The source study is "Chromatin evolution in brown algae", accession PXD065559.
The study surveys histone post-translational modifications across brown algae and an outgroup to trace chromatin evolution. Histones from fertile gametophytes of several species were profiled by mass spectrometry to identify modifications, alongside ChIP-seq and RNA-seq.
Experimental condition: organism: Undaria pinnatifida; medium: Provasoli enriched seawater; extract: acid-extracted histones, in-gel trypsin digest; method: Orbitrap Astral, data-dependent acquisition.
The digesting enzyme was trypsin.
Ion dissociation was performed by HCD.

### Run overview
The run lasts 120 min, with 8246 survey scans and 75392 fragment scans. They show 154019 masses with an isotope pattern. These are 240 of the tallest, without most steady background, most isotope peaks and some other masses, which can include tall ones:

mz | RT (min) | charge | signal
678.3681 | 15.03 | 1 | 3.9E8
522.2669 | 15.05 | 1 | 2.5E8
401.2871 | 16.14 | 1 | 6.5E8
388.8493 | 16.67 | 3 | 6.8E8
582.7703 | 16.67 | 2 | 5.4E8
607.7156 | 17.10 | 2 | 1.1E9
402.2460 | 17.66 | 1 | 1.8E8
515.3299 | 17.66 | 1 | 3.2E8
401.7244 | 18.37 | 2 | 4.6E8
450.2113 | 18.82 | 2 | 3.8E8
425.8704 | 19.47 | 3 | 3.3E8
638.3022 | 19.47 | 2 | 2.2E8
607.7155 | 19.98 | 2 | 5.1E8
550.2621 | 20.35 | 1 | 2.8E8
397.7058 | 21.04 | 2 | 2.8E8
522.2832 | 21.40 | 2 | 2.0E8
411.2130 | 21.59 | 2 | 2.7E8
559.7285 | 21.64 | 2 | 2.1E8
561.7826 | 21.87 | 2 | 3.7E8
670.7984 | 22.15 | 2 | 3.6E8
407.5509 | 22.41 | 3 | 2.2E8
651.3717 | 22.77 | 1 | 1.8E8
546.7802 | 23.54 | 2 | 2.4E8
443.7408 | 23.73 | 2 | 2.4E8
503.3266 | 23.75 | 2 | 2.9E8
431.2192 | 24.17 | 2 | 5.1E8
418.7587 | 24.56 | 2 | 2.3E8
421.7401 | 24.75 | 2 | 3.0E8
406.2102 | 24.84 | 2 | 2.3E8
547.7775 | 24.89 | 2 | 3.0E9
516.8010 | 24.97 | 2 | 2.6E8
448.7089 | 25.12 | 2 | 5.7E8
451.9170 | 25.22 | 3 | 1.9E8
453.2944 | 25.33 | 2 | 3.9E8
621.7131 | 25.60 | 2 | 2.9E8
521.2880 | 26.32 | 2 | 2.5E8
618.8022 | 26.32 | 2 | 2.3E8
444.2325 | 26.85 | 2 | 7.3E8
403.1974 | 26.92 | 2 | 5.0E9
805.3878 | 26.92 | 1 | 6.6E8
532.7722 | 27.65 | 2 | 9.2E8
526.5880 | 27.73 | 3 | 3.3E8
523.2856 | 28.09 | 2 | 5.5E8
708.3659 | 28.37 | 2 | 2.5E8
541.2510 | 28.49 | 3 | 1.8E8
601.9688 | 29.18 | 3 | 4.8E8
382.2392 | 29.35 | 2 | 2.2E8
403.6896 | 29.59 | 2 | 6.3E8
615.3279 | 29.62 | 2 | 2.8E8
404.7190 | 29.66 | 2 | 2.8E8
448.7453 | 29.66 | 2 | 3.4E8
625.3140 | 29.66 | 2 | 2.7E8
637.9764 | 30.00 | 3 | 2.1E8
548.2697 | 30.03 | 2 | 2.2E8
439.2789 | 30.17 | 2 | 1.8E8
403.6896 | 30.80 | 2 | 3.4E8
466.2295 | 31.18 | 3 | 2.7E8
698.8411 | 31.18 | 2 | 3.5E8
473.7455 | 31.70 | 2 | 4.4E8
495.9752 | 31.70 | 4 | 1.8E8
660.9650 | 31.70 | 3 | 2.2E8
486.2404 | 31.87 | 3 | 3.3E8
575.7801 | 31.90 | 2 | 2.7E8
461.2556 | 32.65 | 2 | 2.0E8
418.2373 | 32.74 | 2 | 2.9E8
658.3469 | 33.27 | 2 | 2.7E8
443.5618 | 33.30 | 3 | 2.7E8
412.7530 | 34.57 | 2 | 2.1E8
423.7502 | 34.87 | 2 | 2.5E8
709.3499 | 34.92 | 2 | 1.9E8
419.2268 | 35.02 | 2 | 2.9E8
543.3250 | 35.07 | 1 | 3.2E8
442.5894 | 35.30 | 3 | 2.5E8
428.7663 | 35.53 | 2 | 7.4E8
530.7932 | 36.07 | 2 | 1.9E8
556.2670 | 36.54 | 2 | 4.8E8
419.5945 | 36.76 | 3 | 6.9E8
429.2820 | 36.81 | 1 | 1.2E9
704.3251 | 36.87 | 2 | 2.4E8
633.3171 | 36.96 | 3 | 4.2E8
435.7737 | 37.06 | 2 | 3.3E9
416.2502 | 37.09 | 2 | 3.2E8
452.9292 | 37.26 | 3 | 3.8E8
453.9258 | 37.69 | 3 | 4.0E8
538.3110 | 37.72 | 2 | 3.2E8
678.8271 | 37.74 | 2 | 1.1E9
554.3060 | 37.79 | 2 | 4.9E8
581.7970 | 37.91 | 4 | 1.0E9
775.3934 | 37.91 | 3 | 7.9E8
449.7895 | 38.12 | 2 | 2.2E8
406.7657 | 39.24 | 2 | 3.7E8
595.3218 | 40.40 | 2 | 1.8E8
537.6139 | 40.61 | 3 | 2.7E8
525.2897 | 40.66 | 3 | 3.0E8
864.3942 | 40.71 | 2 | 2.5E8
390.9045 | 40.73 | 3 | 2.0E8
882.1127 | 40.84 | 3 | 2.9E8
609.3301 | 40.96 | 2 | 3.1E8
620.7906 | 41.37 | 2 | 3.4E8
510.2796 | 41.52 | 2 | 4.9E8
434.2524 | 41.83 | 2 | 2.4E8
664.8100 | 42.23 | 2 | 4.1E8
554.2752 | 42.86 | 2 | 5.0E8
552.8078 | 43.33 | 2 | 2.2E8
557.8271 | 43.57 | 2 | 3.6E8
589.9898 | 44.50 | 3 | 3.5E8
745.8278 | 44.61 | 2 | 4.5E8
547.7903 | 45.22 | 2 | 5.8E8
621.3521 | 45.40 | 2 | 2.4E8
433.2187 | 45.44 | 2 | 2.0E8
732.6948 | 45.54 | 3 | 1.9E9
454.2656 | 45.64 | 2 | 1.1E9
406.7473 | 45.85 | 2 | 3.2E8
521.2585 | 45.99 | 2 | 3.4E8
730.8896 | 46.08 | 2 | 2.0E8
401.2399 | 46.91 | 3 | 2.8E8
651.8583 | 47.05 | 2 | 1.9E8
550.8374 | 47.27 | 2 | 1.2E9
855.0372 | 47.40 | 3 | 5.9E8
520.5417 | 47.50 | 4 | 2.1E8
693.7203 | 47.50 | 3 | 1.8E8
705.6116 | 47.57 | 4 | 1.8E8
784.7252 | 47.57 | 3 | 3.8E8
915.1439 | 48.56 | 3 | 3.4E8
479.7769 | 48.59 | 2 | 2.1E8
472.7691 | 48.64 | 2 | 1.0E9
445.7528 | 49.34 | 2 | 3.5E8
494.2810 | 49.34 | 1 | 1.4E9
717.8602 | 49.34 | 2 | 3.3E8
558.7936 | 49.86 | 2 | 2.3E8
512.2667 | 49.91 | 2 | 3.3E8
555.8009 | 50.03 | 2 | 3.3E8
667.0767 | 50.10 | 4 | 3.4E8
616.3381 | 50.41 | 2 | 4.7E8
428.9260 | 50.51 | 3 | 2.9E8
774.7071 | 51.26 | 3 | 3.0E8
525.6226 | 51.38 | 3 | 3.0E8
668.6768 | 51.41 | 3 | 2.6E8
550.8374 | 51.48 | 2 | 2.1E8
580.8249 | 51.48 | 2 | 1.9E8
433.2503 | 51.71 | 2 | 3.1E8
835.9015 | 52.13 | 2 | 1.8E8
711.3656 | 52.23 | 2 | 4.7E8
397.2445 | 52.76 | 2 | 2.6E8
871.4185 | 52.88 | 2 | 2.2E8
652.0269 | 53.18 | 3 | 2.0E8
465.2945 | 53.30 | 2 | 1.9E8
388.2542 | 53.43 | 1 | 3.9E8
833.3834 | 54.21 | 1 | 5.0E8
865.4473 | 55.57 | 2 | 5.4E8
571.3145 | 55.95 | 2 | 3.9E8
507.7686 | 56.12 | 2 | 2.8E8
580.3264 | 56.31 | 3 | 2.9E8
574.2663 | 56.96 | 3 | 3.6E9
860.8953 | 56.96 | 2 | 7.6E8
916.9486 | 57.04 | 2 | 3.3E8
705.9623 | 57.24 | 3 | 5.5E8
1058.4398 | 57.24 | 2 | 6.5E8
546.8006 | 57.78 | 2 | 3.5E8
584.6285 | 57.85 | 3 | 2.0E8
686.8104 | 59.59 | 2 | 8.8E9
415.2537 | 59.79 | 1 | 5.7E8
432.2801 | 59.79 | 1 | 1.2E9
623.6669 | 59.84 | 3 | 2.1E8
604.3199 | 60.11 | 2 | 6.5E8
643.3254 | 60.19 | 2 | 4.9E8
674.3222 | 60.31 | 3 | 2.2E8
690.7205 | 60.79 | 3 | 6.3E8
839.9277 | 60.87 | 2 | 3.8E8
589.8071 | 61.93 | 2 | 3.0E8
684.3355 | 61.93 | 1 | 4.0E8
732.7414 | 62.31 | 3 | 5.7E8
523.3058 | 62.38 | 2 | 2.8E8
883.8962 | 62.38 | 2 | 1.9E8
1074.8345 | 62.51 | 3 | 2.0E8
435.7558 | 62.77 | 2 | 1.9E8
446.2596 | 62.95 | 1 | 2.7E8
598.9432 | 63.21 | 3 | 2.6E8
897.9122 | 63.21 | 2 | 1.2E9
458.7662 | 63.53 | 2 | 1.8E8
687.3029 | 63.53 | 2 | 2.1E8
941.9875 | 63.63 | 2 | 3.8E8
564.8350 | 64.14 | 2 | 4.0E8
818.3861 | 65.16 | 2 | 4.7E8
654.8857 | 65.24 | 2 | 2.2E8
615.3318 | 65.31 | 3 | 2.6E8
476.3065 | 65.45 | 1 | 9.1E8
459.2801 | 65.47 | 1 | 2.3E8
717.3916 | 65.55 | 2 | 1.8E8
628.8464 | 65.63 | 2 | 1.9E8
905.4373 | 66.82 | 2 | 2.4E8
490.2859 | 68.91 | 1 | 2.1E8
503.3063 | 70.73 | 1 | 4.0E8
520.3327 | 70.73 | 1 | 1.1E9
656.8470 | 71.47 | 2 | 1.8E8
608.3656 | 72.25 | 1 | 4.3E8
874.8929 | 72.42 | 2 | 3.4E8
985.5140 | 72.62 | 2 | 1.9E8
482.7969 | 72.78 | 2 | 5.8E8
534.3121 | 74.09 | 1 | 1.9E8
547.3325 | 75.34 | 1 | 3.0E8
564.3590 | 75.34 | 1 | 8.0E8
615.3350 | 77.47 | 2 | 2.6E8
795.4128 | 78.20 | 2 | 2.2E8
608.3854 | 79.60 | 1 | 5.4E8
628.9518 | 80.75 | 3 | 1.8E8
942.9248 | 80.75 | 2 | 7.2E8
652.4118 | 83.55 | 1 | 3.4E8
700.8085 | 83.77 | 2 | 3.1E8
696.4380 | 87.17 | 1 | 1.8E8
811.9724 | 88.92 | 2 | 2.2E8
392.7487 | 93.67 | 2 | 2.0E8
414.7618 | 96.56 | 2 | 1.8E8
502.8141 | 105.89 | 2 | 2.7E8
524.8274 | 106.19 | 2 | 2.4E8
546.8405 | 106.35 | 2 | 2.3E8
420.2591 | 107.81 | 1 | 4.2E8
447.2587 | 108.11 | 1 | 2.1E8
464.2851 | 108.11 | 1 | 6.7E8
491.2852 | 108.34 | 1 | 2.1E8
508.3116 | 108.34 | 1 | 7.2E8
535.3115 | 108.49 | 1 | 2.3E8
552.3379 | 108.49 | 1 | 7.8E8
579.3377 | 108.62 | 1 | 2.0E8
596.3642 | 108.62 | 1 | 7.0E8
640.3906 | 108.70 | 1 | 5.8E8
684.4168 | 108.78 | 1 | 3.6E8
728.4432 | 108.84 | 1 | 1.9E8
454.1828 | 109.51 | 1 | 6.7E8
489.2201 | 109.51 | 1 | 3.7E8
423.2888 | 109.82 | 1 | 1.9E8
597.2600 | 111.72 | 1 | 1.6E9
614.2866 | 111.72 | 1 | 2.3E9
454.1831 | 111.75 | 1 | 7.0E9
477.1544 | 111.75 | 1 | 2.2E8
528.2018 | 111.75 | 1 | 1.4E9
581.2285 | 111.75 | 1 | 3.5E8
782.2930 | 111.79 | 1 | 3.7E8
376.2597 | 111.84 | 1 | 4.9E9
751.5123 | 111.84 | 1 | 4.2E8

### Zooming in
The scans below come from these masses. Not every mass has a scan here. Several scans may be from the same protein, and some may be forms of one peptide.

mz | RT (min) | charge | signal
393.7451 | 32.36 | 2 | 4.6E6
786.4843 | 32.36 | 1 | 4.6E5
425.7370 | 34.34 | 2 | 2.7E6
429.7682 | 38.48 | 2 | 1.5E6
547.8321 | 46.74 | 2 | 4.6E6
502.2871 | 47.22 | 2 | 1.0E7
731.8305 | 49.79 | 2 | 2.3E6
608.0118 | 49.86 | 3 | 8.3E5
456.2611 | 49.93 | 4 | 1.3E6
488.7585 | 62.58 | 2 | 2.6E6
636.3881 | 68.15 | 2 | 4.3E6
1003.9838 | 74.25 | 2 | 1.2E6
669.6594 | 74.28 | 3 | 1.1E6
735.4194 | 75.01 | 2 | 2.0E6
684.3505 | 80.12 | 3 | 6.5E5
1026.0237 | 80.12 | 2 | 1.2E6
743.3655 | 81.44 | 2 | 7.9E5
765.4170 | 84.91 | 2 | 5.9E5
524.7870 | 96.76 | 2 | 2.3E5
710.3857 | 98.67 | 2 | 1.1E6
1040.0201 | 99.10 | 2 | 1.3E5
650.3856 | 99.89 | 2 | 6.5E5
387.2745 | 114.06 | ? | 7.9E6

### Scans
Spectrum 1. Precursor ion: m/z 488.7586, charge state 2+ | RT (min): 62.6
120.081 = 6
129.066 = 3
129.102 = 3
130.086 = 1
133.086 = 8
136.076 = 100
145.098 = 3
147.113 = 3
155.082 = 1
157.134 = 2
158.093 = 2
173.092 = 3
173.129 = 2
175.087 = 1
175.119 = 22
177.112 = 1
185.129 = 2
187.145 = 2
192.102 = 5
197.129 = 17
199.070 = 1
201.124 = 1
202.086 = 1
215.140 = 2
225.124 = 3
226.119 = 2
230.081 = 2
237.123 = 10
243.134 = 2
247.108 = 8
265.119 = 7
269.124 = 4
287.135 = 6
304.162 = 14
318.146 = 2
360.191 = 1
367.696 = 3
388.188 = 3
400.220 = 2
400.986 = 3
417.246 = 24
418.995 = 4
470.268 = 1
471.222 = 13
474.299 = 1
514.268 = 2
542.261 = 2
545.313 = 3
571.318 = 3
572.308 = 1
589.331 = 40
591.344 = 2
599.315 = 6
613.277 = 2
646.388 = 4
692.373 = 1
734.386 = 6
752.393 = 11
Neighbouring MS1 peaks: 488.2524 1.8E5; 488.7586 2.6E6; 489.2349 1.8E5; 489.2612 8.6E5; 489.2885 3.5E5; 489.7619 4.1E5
Candidates, best first:
  [Gln->pyro-Glu]-QIYTAIER	0.75
  anything else	0.25
Protein: ATP-dependent zinc metalloprotease FtsH (ftsH, A0A6B7ILH2, Scytosiphon promiscuus), if the peptide is right
Ions assigned: 136.076: imm. Y, 145.098: TA-CO internal, 155.082: TA-H2O internal, 157.134: AI-CO internal, 158.093: y1-NH3, 173.092: TA internal, 175.119: y1, 185.129: AI internal, 197.129: a2, 215.140: IE-CO internal, 225.124: b2, 237.123: YT-CO internal, 243.134: IE internal, 247.108: YT-H2O internal, 265.119: YT internal, 287.135: y2-NH3, 304.162: y2, 360.191: a3, 367.696: y6-H2O++, 388.188: b3, 400.220: y3-NH3, 417.246: y3, 470.268: y4-H2O, 471.222: b4-H2O, 542.261: b5-H2O, 571.318: y5-H2O, 572.308: y5-NH3, 589.331: y5, 734.386: y6-H2O, 752.393: y6

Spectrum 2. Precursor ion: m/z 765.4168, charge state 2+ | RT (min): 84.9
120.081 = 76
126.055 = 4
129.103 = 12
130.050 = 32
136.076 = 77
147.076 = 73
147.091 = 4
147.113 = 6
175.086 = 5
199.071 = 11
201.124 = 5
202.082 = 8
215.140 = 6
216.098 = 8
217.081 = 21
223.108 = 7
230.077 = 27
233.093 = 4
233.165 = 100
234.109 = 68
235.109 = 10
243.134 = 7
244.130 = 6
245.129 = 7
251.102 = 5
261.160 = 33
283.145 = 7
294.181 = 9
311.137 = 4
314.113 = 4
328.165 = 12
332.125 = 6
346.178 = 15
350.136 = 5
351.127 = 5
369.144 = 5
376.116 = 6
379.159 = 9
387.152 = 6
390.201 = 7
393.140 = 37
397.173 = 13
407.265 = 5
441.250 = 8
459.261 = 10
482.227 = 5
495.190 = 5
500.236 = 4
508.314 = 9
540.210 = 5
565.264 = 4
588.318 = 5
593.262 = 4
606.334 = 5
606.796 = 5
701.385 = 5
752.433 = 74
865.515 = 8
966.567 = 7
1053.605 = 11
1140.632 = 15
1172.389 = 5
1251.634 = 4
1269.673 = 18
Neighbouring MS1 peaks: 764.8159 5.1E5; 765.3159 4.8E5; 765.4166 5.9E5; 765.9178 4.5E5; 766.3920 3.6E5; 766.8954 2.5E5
Candidates, best first:
  FIESSTIPFTIFK	0.99
Protein: NmrA-like domain-containing protein (ycf39, A0A6B7IJV9, Scytosiphon promiscuus)
Ions assigned: 120.081: imm. F, 129.103: y1-H2O, 147.113: y1, 233.165: a2, 261.160: b2, 294.181: y2, 328.165: PFT-H2O internal, 346.178: PFT internal, 390.201: b3, 407.265: y3, 459.261: TIPF internal, 508.314: y4, 752.433: y6, 865.515: y7, 966.567: y8, 1053.605: y9, 1140.632: y10, 1269.673: y11

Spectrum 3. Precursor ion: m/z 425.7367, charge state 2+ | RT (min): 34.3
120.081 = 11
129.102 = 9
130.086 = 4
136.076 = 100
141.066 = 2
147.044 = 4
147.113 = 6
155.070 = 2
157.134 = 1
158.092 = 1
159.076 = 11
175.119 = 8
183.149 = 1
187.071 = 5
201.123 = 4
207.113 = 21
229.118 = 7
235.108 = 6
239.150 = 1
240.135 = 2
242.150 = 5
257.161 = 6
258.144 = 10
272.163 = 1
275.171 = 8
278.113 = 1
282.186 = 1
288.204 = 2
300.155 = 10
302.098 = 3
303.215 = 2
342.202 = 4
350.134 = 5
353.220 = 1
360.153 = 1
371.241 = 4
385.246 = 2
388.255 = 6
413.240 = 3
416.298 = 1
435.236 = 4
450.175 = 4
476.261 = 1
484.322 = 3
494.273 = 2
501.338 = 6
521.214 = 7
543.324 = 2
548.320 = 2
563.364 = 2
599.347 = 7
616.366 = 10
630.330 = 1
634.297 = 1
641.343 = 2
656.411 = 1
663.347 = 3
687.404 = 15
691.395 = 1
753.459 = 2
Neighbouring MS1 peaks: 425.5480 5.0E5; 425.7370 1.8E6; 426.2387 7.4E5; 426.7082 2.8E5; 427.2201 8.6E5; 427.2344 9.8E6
Candidates, best first:
  YADLLQK	0.99
Protein: phosphoenolpyruvate carboxykinase (ATP) (pck, A0A097IUD1, Undaria pinnatifida)
Ions assigned: 129.102: y1-H2O, 130.086: y1-NH3, 136.076: imm. Y, 147.113: y1, 159.076: AD-CO internal, 187.071: AD internal, 201.123: DL-CO internal, 207.113: a2, 229.118: DL internal, 235.108: b2, 242.150: LQ internal, 257.161: y2-H2O, 258.144: y2-NH3, 275.171: y2, 300.155: ADL internal, 342.202: DLL internal, 350.134: b3, 388.255: y3, 413.240: ADLL internal, 501.338: y4, 616.366: y5, 687.404: y6

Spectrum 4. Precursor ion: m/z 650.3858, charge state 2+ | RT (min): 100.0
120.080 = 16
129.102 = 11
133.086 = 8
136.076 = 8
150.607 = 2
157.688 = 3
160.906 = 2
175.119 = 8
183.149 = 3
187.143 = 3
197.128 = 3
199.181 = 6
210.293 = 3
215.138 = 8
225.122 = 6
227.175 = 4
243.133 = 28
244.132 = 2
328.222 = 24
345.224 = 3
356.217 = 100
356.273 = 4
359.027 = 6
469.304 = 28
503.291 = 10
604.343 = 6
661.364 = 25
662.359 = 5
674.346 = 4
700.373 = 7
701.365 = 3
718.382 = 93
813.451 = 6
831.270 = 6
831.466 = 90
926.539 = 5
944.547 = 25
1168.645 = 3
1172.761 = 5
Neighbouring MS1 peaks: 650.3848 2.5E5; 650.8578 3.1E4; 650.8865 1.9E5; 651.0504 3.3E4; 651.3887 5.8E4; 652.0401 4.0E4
Candidates, best first:
  [Formyl]-TLLILGGTGTLGR	0.45
  [Formyl]-TLLIIGGTGTLGR	0.45
Protein: NmrA-like domain-containing protein (ycf39, A0A6B7IJV9, Scytosiphon promiscuus)
Ions assigned (top candidate): 175.119: y1, 199.181: LL-CO internal, 215.138: a2, 225.122: b2-H2O, 227.175: LL internal, 243.133: b2, 328.222: a3, 345.224: y3, 356.217: b3, 469.304: b4, 503.291: y5, 604.343: y6, 661.364: y7, 700.373: y8-H2O, 701.365: y8-NH3, 718.382: y8, 813.451: y9-H2O, 831.466: y9, 926.539: y10-H2O, 944.547: y10

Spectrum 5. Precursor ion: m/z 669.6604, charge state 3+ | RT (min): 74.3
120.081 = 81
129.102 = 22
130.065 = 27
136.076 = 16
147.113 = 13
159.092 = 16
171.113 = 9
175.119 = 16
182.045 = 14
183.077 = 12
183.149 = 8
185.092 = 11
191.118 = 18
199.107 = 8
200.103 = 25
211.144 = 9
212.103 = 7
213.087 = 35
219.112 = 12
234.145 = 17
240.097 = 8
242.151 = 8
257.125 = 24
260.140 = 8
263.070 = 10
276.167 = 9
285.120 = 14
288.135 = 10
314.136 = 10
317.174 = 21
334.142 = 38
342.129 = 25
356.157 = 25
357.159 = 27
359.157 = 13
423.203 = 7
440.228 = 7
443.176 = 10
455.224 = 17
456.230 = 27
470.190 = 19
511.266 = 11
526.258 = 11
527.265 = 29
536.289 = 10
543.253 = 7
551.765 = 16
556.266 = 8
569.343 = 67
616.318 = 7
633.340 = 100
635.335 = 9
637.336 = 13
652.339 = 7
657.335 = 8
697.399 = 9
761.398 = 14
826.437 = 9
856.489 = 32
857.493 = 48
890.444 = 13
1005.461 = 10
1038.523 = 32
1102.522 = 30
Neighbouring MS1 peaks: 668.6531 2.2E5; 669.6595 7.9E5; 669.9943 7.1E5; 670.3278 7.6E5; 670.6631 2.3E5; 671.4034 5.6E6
Candidates, best first:
  AQGLTWFTPDEQPLM[Oxidation]TR	0.99
Protein: ATP-dependent zinc metalloprotease FtsH (ftsH, A0A6B7ILH2, Scytosiphon promiscuus)
Ions assigned: 120.081: imm. F, 159.092: imm. W, 175.119: y1, 183.077: b2-NH3, 200.103: b2, 212.103: y3++, 240.097: b3-NH3, 257.125: b3, 276.167: y2, 314.136: TPD internal, 317.174: y5++, 342.129: PDE internal, 423.203: y3, 443.176: TPDE internal, 470.190: PDEQ internal, 536.289: y4, 543.253: y9-NH3++, 551.765: y9++, 569.343: y5-CH4SO, 616.318: y5-NH3, 633.340: y5, 657.335: b6, 697.399: y6-CH4SO, 761.398: y6, 890.444: y7, 1005.461: y8, 1038.523: y9-CH4SO, 1102.522: y9

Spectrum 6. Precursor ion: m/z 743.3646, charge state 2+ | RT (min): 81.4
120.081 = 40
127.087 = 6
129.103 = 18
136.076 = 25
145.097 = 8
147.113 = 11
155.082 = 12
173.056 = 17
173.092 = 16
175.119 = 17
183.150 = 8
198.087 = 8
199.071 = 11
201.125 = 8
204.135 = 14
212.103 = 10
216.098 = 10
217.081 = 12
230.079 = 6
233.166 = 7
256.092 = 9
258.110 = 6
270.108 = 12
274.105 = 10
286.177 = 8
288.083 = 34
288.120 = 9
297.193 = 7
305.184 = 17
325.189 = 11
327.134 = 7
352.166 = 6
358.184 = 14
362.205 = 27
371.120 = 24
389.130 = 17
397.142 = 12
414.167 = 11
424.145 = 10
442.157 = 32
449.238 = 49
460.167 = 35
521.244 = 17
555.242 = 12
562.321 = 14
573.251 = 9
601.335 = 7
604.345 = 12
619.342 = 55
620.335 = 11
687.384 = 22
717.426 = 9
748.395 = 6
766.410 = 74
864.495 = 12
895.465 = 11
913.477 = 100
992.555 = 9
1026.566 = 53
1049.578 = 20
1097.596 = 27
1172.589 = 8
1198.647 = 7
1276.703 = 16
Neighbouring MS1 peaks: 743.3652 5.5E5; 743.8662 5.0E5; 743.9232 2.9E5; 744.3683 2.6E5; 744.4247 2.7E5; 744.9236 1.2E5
Candidates, best first:
  N[Deamidated]GDTALFFGLSGTGK	0.99
Protein: phosphoenolpyruvate carboxykinase (ATP) (pck, A0A097IUD1, Undaria pinnatifida)
Ions assigned: 120.081: imm. F, 129.103: y1-H2O, 145.097: TA-CO internal, 147.113: y1, 155.082: TA-H2O internal, 173.056: b2, 173.092: TA internal, 198.087: GTG-H2O internal, 199.071: DT-H2O internal, 201.125: LS internal, 204.135: y2, 216.098: GTG internal, 217.081: DT internal, 256.092: GDT-H2O internal, 270.108: DTA-H2O internal, 274.105: GDT internal, 286.177: TAL internal, 288.083: b3, 288.120: DTA internal, 305.184: y3, 352.166: FFG internal, 362.205: y4, 371.120: b4-H2O, 389.130: b4, 442.157: b5-H2O, 449.238: y5, 460.167: b5, 555.242: b6-H2O, 562.321: y6, 573.251: b6, 601.335: y7-H2O, 619.342: y7, 748.395: y8-H2O, 766.410: y8, 895.465: y9-H2O, 913.477: y9, 1026.566: y10, 1097.596: y11, 1198.647: y12

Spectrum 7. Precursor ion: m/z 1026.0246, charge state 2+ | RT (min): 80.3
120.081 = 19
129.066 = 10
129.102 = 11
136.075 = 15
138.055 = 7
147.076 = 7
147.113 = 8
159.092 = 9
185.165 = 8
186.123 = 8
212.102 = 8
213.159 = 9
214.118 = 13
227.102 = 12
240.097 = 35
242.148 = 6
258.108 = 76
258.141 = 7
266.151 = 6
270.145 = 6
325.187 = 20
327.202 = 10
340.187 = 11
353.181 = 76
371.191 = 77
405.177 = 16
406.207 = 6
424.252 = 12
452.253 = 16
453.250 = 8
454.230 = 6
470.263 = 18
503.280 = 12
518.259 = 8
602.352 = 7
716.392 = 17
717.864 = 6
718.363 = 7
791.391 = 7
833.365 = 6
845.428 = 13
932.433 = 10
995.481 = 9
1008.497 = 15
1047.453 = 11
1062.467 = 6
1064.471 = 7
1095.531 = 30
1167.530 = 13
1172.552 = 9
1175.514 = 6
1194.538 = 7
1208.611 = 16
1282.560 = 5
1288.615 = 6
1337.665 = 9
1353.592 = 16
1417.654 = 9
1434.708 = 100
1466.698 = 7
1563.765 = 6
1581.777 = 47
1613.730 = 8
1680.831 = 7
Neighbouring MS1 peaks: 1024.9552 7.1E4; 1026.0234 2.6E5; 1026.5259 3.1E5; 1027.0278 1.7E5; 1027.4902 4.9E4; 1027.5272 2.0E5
Candidates, best first:
  EQLVFPEISYENVDQIK	0.99
Protein: 50S ribosomal protein L5, chloroplastic (rpl5, A0A6B7IIF4, Scytosiphon promiscuus)
Ions assigned: 120.081: imm. F, 129.102: y1-H2O, 136.075: imm. Y, 147.113: y1, 185.165: LV-CO internal, 186.123: NV-CO internal, 213.159: LV internal, 214.118: NV internal, 227.102: PE internal, 240.097: b2-H2O, 242.148: QL internal, 258.108: b2, 340.187: PEI internal, 353.181: b3-H2O, 371.191: b3, 452.253: b4-H2O, 470.263: b4, 503.280: y4, 602.352: y5, 716.392: y6, 717.864: y12++, 718.363: y12++ isotope, 791.391: y13++, 845.428: y7, 1008.497: y8, 1095.531: y9, 1208.611: y10, 1337.665: y11, 1434.708: y12, 1563.765: y13-H2O, 1581.777: y13, 1680.831: y14

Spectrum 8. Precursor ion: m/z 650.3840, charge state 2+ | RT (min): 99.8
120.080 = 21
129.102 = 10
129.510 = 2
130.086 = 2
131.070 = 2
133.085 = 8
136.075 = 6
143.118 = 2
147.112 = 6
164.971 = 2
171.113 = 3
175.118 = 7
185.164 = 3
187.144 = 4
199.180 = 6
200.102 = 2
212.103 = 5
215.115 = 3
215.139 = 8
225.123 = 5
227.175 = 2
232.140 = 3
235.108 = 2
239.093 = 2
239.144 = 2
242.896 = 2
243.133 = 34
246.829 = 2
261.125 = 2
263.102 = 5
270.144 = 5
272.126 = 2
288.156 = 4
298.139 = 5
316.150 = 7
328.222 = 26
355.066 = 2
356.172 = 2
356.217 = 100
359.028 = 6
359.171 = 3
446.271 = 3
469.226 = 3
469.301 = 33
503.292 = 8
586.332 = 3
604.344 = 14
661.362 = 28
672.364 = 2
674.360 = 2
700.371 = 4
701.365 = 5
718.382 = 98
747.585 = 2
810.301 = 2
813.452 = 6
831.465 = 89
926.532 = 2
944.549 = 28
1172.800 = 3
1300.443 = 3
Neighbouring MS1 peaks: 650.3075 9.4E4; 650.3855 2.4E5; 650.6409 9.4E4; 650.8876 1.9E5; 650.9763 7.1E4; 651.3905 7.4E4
Candidates, best first:
  [Formyl]-TLLILGGTGTLGR	0.45
  [Formyl]-TLLIIGGTGTLGR	0.45
Protein: NmrA-like domain-containing protein (ycf39, A0A6B7IJV9, Scytosiphon promiscuus)
Ions assigned (top candidate): 143.118: LG-CO internal, 171.113: LG internal, 175.118: y1, 199.180: LL-CO internal, 215.115: y2-NH3, 215.139: a2, 225.123: b2-H2O, 227.175: LL internal, 232.140: y2, 243.133: b2, 328.222: a3, 356.217: b3, 446.271: y4, 469.301: b4, 503.292: y5, 586.332: y6-H2O, 604.344: y6, 661.362: y7, 700.371: y8-H2O, 718.382: y8, 813.452: y9-H2O, 831.465: y9, 926.532: y10-H2O, 944.549: y10

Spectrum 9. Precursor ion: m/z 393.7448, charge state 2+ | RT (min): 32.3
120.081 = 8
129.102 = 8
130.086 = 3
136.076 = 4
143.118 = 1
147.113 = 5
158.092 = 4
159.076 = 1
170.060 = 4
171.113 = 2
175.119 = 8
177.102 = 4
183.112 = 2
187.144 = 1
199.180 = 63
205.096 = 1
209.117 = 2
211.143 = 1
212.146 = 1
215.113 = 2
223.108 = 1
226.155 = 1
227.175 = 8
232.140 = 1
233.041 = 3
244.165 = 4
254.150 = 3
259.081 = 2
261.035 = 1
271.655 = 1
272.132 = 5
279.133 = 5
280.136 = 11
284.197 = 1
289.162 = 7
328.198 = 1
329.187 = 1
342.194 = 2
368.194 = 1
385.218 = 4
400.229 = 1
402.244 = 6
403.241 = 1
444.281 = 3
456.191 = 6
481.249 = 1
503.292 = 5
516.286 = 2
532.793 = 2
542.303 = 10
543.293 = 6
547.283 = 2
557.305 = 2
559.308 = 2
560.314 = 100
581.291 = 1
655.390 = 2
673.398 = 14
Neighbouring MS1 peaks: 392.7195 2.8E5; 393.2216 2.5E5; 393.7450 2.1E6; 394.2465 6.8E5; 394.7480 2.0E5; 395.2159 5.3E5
Candidates, best first:
  LIGTLGGR	0.99
Protein: ATP-dependent zinc metalloprotease FtsH (ftsH, A0A6B7ILH2, Scytosiphon promiscuus)
Ions assigned: 143.118: IG-CO internal, 158.092: y1-NH3, 159.076: GT internal, 171.113: IG internal, 175.119: y1, 199.180: a2, 215.113: y2-NH3, 227.175: b2, 232.140: y2, 271.655: y6-H2O++, 272.132: y3-NH3, 284.197: b3, 289.162: y3, 328.198: y7-H2O++, 385.218: y4-NH3, 402.244: y4, 503.292: y5, 542.303: y6-H2O, 543.293: y6-NH3, 560.314: y6, 655.390: y7-H2O, 673.398: y7

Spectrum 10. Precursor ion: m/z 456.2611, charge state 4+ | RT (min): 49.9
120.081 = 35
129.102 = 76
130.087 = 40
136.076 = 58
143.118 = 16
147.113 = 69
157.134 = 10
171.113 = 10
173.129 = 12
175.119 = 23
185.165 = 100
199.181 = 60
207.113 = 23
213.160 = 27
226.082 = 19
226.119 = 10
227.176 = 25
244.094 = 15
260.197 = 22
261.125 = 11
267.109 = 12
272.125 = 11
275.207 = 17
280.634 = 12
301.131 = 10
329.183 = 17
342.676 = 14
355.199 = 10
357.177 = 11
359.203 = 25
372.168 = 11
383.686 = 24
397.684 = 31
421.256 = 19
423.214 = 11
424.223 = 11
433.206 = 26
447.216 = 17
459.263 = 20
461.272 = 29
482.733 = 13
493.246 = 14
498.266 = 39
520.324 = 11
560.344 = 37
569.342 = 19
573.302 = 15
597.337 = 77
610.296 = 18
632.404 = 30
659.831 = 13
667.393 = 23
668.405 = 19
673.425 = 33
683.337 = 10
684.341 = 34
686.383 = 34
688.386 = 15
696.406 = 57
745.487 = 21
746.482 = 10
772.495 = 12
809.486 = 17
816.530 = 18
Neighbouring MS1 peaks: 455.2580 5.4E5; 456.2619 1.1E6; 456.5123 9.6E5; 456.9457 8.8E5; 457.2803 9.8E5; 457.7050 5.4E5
Candidates, best first:
  LVAYHEVGHALTGTLLK	0.90
Protein: ATP-dependent zinc metalloprotease FtsH (ftsH, A0A6B7ILH2, Scytosiphon promiscuus)
Ions assigned: 129.102: y1-H2O, 130.087: y1-NH3, 136.076: imm. Y, 147.113: y1, 185.165: a2, 213.160: b2, 260.197: y2, 372.168: AYH internal, 459.263: y13+++, 632.404: y6, 688.386: y13++, 745.487: y7, 816.530: y8

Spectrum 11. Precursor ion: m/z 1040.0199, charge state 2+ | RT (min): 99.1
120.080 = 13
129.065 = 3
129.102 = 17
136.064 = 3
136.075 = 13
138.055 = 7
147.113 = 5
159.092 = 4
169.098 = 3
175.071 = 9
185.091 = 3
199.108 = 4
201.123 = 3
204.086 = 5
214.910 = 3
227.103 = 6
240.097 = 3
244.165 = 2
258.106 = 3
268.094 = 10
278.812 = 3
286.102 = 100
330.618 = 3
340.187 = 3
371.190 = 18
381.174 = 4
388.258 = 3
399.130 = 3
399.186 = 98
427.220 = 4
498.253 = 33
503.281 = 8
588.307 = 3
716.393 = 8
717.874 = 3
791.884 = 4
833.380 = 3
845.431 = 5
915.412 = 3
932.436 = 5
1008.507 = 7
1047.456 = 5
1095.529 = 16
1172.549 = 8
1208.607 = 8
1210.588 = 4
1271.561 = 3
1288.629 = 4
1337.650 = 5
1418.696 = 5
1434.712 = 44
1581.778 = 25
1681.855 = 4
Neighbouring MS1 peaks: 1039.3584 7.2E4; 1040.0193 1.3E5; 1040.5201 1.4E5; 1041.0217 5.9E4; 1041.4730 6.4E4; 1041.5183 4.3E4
Against scan 7, the neutral mass is about 27.99 Da heavier. Recurring here: scan 7's y6, y7, y8, y9, y10, y11, y12 and y13. Shifted by that mass: scan 7's b2 to 286.102, b3 to 399.186, b4 to 498.253.
Candidates, best first:
  [Formyl]-EQLVFPEISYENVDQIK	0.90
Protein: 50S ribosomal protein L5, chloroplastic (rpl5, A0A6B7IIF4, Scytosiphon promiscuus)
Ions assigned: 120.080: imm. F, 129.102: y1-H2O, 136.075: imm. Y, 147.113: y1, 199.108: PE-CO internal, 201.123: IS internal, 227.103: PE internal, 258.106: a2, 268.094: b2-H2O, 286.102: b2, 340.187: PEI internal, 371.190: a3, 381.174: b3-H2O, 388.258: y3, 399.186: b3, 427.220: PEIS internal, 498.253: b4, 503.281: y4, 716.393: y6, 845.431: y7, 1008.507: y8, 1095.529: y9, 1208.607: y10, 1337.650: y11, 1434.712: y12, 1581.778: y13

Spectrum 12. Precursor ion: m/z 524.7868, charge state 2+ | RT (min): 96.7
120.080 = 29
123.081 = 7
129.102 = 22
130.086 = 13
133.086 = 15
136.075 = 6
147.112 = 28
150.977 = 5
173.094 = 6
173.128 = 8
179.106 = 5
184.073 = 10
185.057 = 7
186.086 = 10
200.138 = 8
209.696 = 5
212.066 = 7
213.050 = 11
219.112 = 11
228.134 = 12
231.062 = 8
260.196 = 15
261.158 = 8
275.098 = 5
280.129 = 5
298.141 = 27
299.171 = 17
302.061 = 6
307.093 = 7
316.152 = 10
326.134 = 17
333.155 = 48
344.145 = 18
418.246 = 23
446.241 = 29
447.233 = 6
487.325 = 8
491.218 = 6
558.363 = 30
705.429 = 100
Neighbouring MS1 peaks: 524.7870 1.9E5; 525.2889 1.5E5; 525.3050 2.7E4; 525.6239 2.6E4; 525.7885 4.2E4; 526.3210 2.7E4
Candidates, best first:
  [Formyl]-DSIFANLIK	0.80
  DS[Formyl]IFANLIK	0.05
Protein: 50S ribosomal protein L5, chloroplastic (rpl5, A0A6B7IIF4, Scytosiphon promiscuus)
Ions assigned (top candidate): 120.080: imm. F, 129.102: y1-H2O, 130.086: y1-NH3, 147.112: y1, 186.086: AN internal, 200.138: NL-CO internal, 213.050: b2-H2O, 219.112: FA internal, 228.134: NL internal, 231.062: b2, 260.196: y2, 261.158: IF internal, 299.171: ANL internal, 316.152: a3, 326.134: b3-H2O, 333.155: FAN internal, 344.145: b3, 446.241: IFAN internal, 487.325: y4, 491.218: b4, 558.363: y5, 705.429: y6

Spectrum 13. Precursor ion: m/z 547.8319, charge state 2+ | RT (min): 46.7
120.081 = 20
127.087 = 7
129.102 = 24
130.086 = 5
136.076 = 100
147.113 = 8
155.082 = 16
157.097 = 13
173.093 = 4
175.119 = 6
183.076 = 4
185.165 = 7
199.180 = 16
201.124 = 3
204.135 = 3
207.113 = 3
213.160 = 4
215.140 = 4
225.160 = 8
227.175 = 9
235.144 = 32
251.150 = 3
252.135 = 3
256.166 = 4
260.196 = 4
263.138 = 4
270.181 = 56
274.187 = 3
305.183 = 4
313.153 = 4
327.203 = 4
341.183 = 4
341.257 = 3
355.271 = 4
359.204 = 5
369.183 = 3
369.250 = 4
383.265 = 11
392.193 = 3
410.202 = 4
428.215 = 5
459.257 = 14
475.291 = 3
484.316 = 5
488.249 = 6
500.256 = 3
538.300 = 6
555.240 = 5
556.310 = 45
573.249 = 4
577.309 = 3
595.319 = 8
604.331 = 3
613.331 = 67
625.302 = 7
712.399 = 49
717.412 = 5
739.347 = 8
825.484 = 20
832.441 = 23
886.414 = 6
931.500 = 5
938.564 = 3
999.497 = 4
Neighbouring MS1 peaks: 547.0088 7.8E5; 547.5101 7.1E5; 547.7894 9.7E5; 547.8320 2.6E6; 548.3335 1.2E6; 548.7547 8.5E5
Candidates, best first:
  GVIIVGPPGTGK	0.95
  GVILVGPPGTGK	0.05
Protein: ATP-dependent zinc metalloprotease FtsH (ftsH, A0A6B7ILH2, Scytosiphon promiscuus)
Ions assigned (top candidate): 127.087: GP-CO internal, 129.102: a2, 130.086: y1-NH3, 147.113: y1, 155.082: GP internal, 157.097: b2, 185.165: VI-CO internal, 199.180: II-CO internal, 204.135: y2, 213.160: VI internal, 227.175: II internal, 252.135: GPP internal, 270.181: b3, 305.183: y3, 313.153: PGTG internal, 355.271: a4, 383.265: b4, 410.202: PPGTG internal, 459.257: y5, 538.300: y6-H2O, 556.310: y6, 595.319: y7-H2O, 613.331: y7, 712.399: y8, 825.484: y9, 938.564: y10

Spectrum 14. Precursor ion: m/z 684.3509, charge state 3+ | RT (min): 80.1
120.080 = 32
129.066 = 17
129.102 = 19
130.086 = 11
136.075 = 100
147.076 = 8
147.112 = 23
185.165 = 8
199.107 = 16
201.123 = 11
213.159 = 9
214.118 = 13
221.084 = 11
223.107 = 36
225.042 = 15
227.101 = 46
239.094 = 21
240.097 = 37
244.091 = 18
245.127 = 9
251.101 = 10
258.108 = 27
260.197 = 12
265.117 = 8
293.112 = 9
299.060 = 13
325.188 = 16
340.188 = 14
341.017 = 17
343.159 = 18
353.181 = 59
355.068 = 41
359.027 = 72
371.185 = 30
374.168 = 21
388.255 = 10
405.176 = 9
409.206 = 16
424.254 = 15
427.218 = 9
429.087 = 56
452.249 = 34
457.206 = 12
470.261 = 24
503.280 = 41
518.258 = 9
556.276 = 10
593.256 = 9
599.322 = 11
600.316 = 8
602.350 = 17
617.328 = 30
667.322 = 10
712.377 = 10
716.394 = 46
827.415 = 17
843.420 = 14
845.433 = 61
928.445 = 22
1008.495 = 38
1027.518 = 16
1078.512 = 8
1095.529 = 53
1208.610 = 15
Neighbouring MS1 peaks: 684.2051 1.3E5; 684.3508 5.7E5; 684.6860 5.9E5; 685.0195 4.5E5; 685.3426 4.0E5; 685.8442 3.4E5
The same neutral mass as scan 7, in a different charge state and at about the same time. The peaks in common include that scan's y1, y4, y5, y6, y7, y8, y9 and y10.
Candidates, best first:
  EQLVFPEISYENVDQIK	0.99
Protein: 50S ribosomal protein L5, chloroplastic (rpl5, A0A6B7IIF4, Scytosiphon promiscuus)
Ions assigned: 120.080: imm. F, 129.102: y1-H2O, 130.086: y1-NH3, 136.075: imm. Y, 147.112: y1, 185.165: LV-CO internal, 199.107: PE-CO internal, 201.123: IS internal, 213.159: LV internal, 214.118: NV internal, 223.107: SY-CO internal, 227.101: PE internal, 240.097: b2-H2O, 244.091: EN internal, 245.127: FP internal, 251.101: SY internal, 258.108: b2, 260.197: y2, 265.117: YE-CO internal, 293.112: YE internal, 340.188: PEI internal, 343.159: ENV internal, 353.181: b3-H2O, 374.168: FPE internal, 388.255: y3, 427.218: PEIS internal, 452.249: b4-H2O, 457.206: NVDQ internal, 470.261: b4, 503.280: y4, 599.322: b5-H2O, 602.350: y5, 617.328: b5, 716.394: y6, 827.415: y7-H2O, 843.420: b7, 845.433: y7, 1008.495: y8, 1078.512: y9-NH3, 1095.529: y9, 1208.610: y10

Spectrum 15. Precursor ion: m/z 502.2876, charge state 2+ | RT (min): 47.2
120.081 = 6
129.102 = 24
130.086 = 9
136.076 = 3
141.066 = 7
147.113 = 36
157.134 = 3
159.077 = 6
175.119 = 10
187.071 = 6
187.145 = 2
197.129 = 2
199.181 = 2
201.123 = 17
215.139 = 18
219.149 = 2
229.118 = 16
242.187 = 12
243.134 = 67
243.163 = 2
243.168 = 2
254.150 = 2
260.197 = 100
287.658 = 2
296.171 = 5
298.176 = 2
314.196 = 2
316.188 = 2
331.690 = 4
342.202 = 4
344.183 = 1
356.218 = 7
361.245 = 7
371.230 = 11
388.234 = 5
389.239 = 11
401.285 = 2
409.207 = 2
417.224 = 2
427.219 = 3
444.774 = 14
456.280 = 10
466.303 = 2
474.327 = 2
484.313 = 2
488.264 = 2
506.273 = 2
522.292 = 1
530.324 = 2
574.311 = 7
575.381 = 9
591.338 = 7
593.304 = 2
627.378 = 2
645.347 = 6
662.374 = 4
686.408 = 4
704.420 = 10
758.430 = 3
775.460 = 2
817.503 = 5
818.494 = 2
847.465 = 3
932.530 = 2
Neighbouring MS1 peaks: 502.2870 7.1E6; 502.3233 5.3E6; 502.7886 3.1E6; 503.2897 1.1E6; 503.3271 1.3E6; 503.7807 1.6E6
Candidates, best first:
  ADLETITIK	0.99
Protein: ATP-dependent zinc metalloprotease FtsH (ftsH, A0A6B7ILH2, Scytosiphon promiscuus)
Ions assigned: 129.102: y1-H2O, 130.086: y1-NH3, 147.113: y1, 159.077: a2, 187.071: b2, 242.187: y2-H2O, 243.168: y2-NH3, 260.197: y2, 298.176: TIT-H2O internal, 316.188: TIT internal, 344.183: LET internal, 361.245: y3, 474.327: y4, 575.381: y5, 686.408: y6-H2O, 704.420: y6, 817.503: y7, 932.530: y8

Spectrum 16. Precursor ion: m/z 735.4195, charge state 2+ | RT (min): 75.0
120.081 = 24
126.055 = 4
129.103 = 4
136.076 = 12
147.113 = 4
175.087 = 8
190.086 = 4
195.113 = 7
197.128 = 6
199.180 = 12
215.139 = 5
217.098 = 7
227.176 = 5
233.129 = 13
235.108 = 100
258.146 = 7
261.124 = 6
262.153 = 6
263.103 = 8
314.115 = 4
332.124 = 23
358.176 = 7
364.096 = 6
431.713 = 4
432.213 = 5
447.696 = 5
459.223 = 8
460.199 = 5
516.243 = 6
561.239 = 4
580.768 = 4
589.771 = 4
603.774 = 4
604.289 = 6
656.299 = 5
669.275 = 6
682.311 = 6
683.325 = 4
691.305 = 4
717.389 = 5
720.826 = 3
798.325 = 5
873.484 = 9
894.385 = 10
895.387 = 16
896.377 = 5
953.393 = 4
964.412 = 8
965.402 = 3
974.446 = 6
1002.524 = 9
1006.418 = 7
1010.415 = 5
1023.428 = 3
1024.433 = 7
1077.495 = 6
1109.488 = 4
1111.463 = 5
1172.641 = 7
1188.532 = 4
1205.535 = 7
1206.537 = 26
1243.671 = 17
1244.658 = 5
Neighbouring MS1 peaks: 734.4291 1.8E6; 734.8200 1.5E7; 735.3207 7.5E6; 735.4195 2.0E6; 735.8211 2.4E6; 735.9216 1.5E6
Candidates, best first:
  IIAGLEGVLLNDSR	0.80
  anything else	0.20
Protein: ATP-dependent zinc metalloprotease FtsH (ftsH, A0A6B7ILH2, Scytosiphon promiscuus), if the peptide is right
Ions assigned: 199.180: a2, 227.176: b2, 262.153: y2, 717.389: y6, 873.484: y8, 1002.524: y9, 1172.641: y11, 1243.671: y12

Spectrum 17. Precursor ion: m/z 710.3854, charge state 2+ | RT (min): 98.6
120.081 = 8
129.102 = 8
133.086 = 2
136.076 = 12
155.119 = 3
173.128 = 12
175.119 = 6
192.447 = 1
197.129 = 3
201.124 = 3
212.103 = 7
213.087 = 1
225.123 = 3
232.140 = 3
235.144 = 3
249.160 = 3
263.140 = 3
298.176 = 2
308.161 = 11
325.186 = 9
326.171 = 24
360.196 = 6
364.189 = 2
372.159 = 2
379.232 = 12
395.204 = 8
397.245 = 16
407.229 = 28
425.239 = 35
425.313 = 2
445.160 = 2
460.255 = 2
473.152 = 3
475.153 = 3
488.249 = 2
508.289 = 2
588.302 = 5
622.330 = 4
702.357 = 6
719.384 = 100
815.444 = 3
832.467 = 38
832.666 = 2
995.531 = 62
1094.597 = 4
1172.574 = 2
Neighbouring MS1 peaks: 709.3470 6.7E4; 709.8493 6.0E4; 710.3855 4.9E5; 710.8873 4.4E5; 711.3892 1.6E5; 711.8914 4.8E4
Candidates, best first:
  [Gln->pyro-Glu]-QITVYLPNIYGR	0.99
Protein: ATP-dependent zinc metalloprotease FtsH (ftsH, A0A6B7ILH2, Scytosiphon promiscuus)
Ions assigned: 136.076: imm. Y, 173.128: TV-CO internal, 175.119: y1, 197.129: a2, 201.124: TV internal, 212.103: PN internal, 225.123: b2, 232.140: y2, 235.144: VY-CO internal, 263.140: VY internal, 298.176: a3, 308.161: b3-H2O, 325.186: LPN internal, 326.171: b3, 360.196: y6++, 364.189: TVY internal, 395.204: y3, 397.245: a4, 407.229: b4-H2O, 425.239: b4, 488.249: YLPN internal, 508.289: y4, 588.302: b5, 622.330: y5, 702.357: y6-NH3, 719.384: y6, 815.444: y7-NH3, 832.467: y7, 995.531: y8, 1094.597: y9

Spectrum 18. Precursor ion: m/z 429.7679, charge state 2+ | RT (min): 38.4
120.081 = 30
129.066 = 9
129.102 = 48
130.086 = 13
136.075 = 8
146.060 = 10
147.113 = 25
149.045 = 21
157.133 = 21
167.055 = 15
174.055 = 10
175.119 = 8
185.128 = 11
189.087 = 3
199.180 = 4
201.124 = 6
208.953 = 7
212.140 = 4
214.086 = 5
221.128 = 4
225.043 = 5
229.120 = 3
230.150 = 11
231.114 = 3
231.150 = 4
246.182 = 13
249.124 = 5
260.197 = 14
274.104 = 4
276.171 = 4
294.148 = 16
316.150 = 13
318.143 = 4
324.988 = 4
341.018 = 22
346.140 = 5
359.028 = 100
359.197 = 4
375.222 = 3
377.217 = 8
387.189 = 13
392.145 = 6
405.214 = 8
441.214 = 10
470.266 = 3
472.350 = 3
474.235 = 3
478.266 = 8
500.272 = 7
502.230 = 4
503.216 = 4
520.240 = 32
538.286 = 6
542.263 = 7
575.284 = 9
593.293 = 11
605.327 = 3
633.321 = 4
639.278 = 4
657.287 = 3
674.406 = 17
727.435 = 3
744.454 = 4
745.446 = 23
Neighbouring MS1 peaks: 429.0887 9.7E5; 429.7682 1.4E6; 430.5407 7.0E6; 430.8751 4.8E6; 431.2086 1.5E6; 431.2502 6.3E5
Candidates, best first: none found

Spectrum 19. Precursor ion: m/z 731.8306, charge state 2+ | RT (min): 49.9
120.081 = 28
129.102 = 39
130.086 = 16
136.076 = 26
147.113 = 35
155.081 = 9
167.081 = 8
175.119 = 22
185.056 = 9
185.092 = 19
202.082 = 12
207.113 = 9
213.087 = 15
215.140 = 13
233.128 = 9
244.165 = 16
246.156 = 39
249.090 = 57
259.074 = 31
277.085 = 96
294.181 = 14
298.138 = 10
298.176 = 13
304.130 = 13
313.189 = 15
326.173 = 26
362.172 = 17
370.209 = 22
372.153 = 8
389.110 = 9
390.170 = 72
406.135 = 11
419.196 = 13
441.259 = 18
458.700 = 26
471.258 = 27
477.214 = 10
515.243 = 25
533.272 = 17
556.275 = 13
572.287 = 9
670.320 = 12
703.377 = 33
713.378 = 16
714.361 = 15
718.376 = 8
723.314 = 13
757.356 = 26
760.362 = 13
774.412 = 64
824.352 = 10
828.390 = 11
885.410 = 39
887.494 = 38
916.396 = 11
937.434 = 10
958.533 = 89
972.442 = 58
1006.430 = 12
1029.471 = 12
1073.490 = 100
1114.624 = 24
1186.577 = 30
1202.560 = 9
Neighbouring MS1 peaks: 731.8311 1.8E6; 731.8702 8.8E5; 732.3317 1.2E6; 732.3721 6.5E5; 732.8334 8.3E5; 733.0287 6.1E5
Candidates, best first:
  M[Oxidation]EITSGASNDFFK	0.99
Protein: ATP-dependent zinc metalloprotease FtsH (ftsH, A0A6B7ILH2, Scytosiphon promiscuus)
Ions assigned: 120.081: imm. F, 129.102: y1-H2O, 130.086: y1-NH3, 147.113: y1, 202.082: SN internal, 213.087: b2-CH4SO, 215.140: IT internal, 249.090: a2, 259.074: b2-H2O, 277.085: b2, 294.181: y2, 326.173: b3-CH4SO, 362.172: a3, 390.170: b3, 556.275: y4, 670.320: y5, 723.314: precursor-NH3++, 757.356: y6, 828.390: y7, 885.410: y8, 972.442: y9, 1073.490: y10, 1186.577: y11

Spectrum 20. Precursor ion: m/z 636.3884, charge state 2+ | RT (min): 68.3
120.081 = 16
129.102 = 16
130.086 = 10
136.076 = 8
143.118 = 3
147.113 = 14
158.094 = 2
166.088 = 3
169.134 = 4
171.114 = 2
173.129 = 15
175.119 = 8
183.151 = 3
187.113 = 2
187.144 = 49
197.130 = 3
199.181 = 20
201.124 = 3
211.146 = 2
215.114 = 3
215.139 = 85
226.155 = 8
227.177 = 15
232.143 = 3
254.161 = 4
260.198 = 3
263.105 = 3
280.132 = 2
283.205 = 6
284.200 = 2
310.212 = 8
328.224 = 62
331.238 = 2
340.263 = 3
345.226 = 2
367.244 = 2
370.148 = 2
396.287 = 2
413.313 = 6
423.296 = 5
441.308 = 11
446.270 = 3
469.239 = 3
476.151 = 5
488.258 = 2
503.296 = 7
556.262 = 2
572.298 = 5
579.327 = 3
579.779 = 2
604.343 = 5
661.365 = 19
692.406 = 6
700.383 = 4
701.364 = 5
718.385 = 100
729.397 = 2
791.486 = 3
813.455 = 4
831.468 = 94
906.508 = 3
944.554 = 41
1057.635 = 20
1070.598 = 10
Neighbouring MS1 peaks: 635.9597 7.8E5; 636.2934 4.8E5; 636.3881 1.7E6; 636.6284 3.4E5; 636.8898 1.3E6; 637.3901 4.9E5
Candidates, best first:
  TLLILGGTGTLGR	0.80
  TLLIIGGTGTLGR	0.15
Protein: NmrA-like domain-containing protein (ycf39, A0A6B7IJV9, Scytosiphon promiscuus)
Ions assigned (top candidate): 143.118: LG-CO internal, 158.094: y1-NH3, 171.114: LG internal, 175.119: y1, 187.144: a2, 197.130: b2-H2O, 199.181: LL-CO internal, 215.114: y2-NH3, 215.139: b2, 227.177: LL internal, 232.143: y2, 284.200: ILG internal, 310.212: b3-H2O, 328.224: b3, 345.226: y3, 413.313: a4, 423.296: b4-H2O, 441.308: b4, 446.270: y4, 503.296: y5, 604.343: y6, 661.365: y7, 701.364: y8-NH3, 718.385: y8, 813.455: y9-H2O, 831.468: y9, 944.554: y10, 1057.635: y11

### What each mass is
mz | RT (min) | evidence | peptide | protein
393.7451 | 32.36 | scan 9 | LIGTLGGR | ftsH
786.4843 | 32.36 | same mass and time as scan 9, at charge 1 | LIGTLGGR | ftsH
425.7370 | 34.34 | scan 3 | YADLLQK | pck
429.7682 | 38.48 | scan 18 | unknown | -
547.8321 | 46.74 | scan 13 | GVIIVGPPGTGK | ftsH
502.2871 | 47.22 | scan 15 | ADLETITIK | ftsH
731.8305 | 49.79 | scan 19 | M[Oxidation]EITSGASNDFFK | ftsH
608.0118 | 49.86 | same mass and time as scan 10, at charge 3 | LVAYHEVGHALTGTLLK | ftsH
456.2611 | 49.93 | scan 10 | LVAYHEVGHALTGTLLK | ftsH
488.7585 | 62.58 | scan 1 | [Gln->pyro-Glu]-QIYTAIER (uncertain) | ftsH, if the peptide is right
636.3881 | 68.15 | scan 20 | TLLILGGTGTLGR (I or L uncertain) | ycf39
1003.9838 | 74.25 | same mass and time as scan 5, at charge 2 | AQGLTWFTPDEQPLM[Oxidation]TR | ftsH
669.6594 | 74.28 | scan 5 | AQGLTWFTPDEQPLM[Oxidation]TR | ftsH
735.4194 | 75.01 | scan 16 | IIAGLEGVLLNDSR (uncertain) | ftsH, if the peptide is right
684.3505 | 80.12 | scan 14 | EQLVFPEISYENVDQIK | rpl5
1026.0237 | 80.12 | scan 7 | EQLVFPEISYENVDQIK | rpl5
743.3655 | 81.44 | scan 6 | N[Deamidated]GDTALFFGLSGTGK | pck
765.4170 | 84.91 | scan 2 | FIESSTIPFTIFK | ycf39
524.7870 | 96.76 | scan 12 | [Formyl]-DSIFANLIK (site uncertain) | rpl5
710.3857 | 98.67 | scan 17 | [Gln->pyro-Glu]-QITVYLPNIYGR | ftsH
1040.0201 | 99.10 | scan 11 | [Formyl]-EQLVFPEISYENVDQIK | rpl5
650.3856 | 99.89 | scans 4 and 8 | [Formyl]-TLLILGGTGTLGR (I or L uncertain) | ycf39
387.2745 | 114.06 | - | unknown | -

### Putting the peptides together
- Scans 2, 4, 8 and 20: 2 peptides of NmrA-like domain-containing protein (ycf39, A0A6B7IJV9, Scytosiphon promiscuus). These scans cover residues 2-14 and 131-143 of its 319 residues.
- Scans 3 and 6: 2 peptides of phosphoenolpyruvate carboxykinase (ATP) (pck, A0A097IUD1, Undaria pinnatifida). These scans cover residues 273-287 and 453-459 of its 574 residues.
- Scans 5, 9, 10, 13, 15, 17 and 19: 7 peptides of ATP-dependent zinc metalloprotease FtsH (ftsH, A0A6B7ILH2, Scytosiphon promiscuus). These scans cover residues 230-241, 359-370, 418-426, 452-468, 484-500, 507-514 and 524-536 of its 663 residues. Scans 1 and 16 may belong here too.
- Scans 7, 11, 12 and 14: 2 peptides of 50S ribosomal protein L5, chloroplastic (rpl5, A0A6B7IIF4, Scytosiphon promiscuus). These scans cover residues 18-26 and 142-158 of its 187 residues.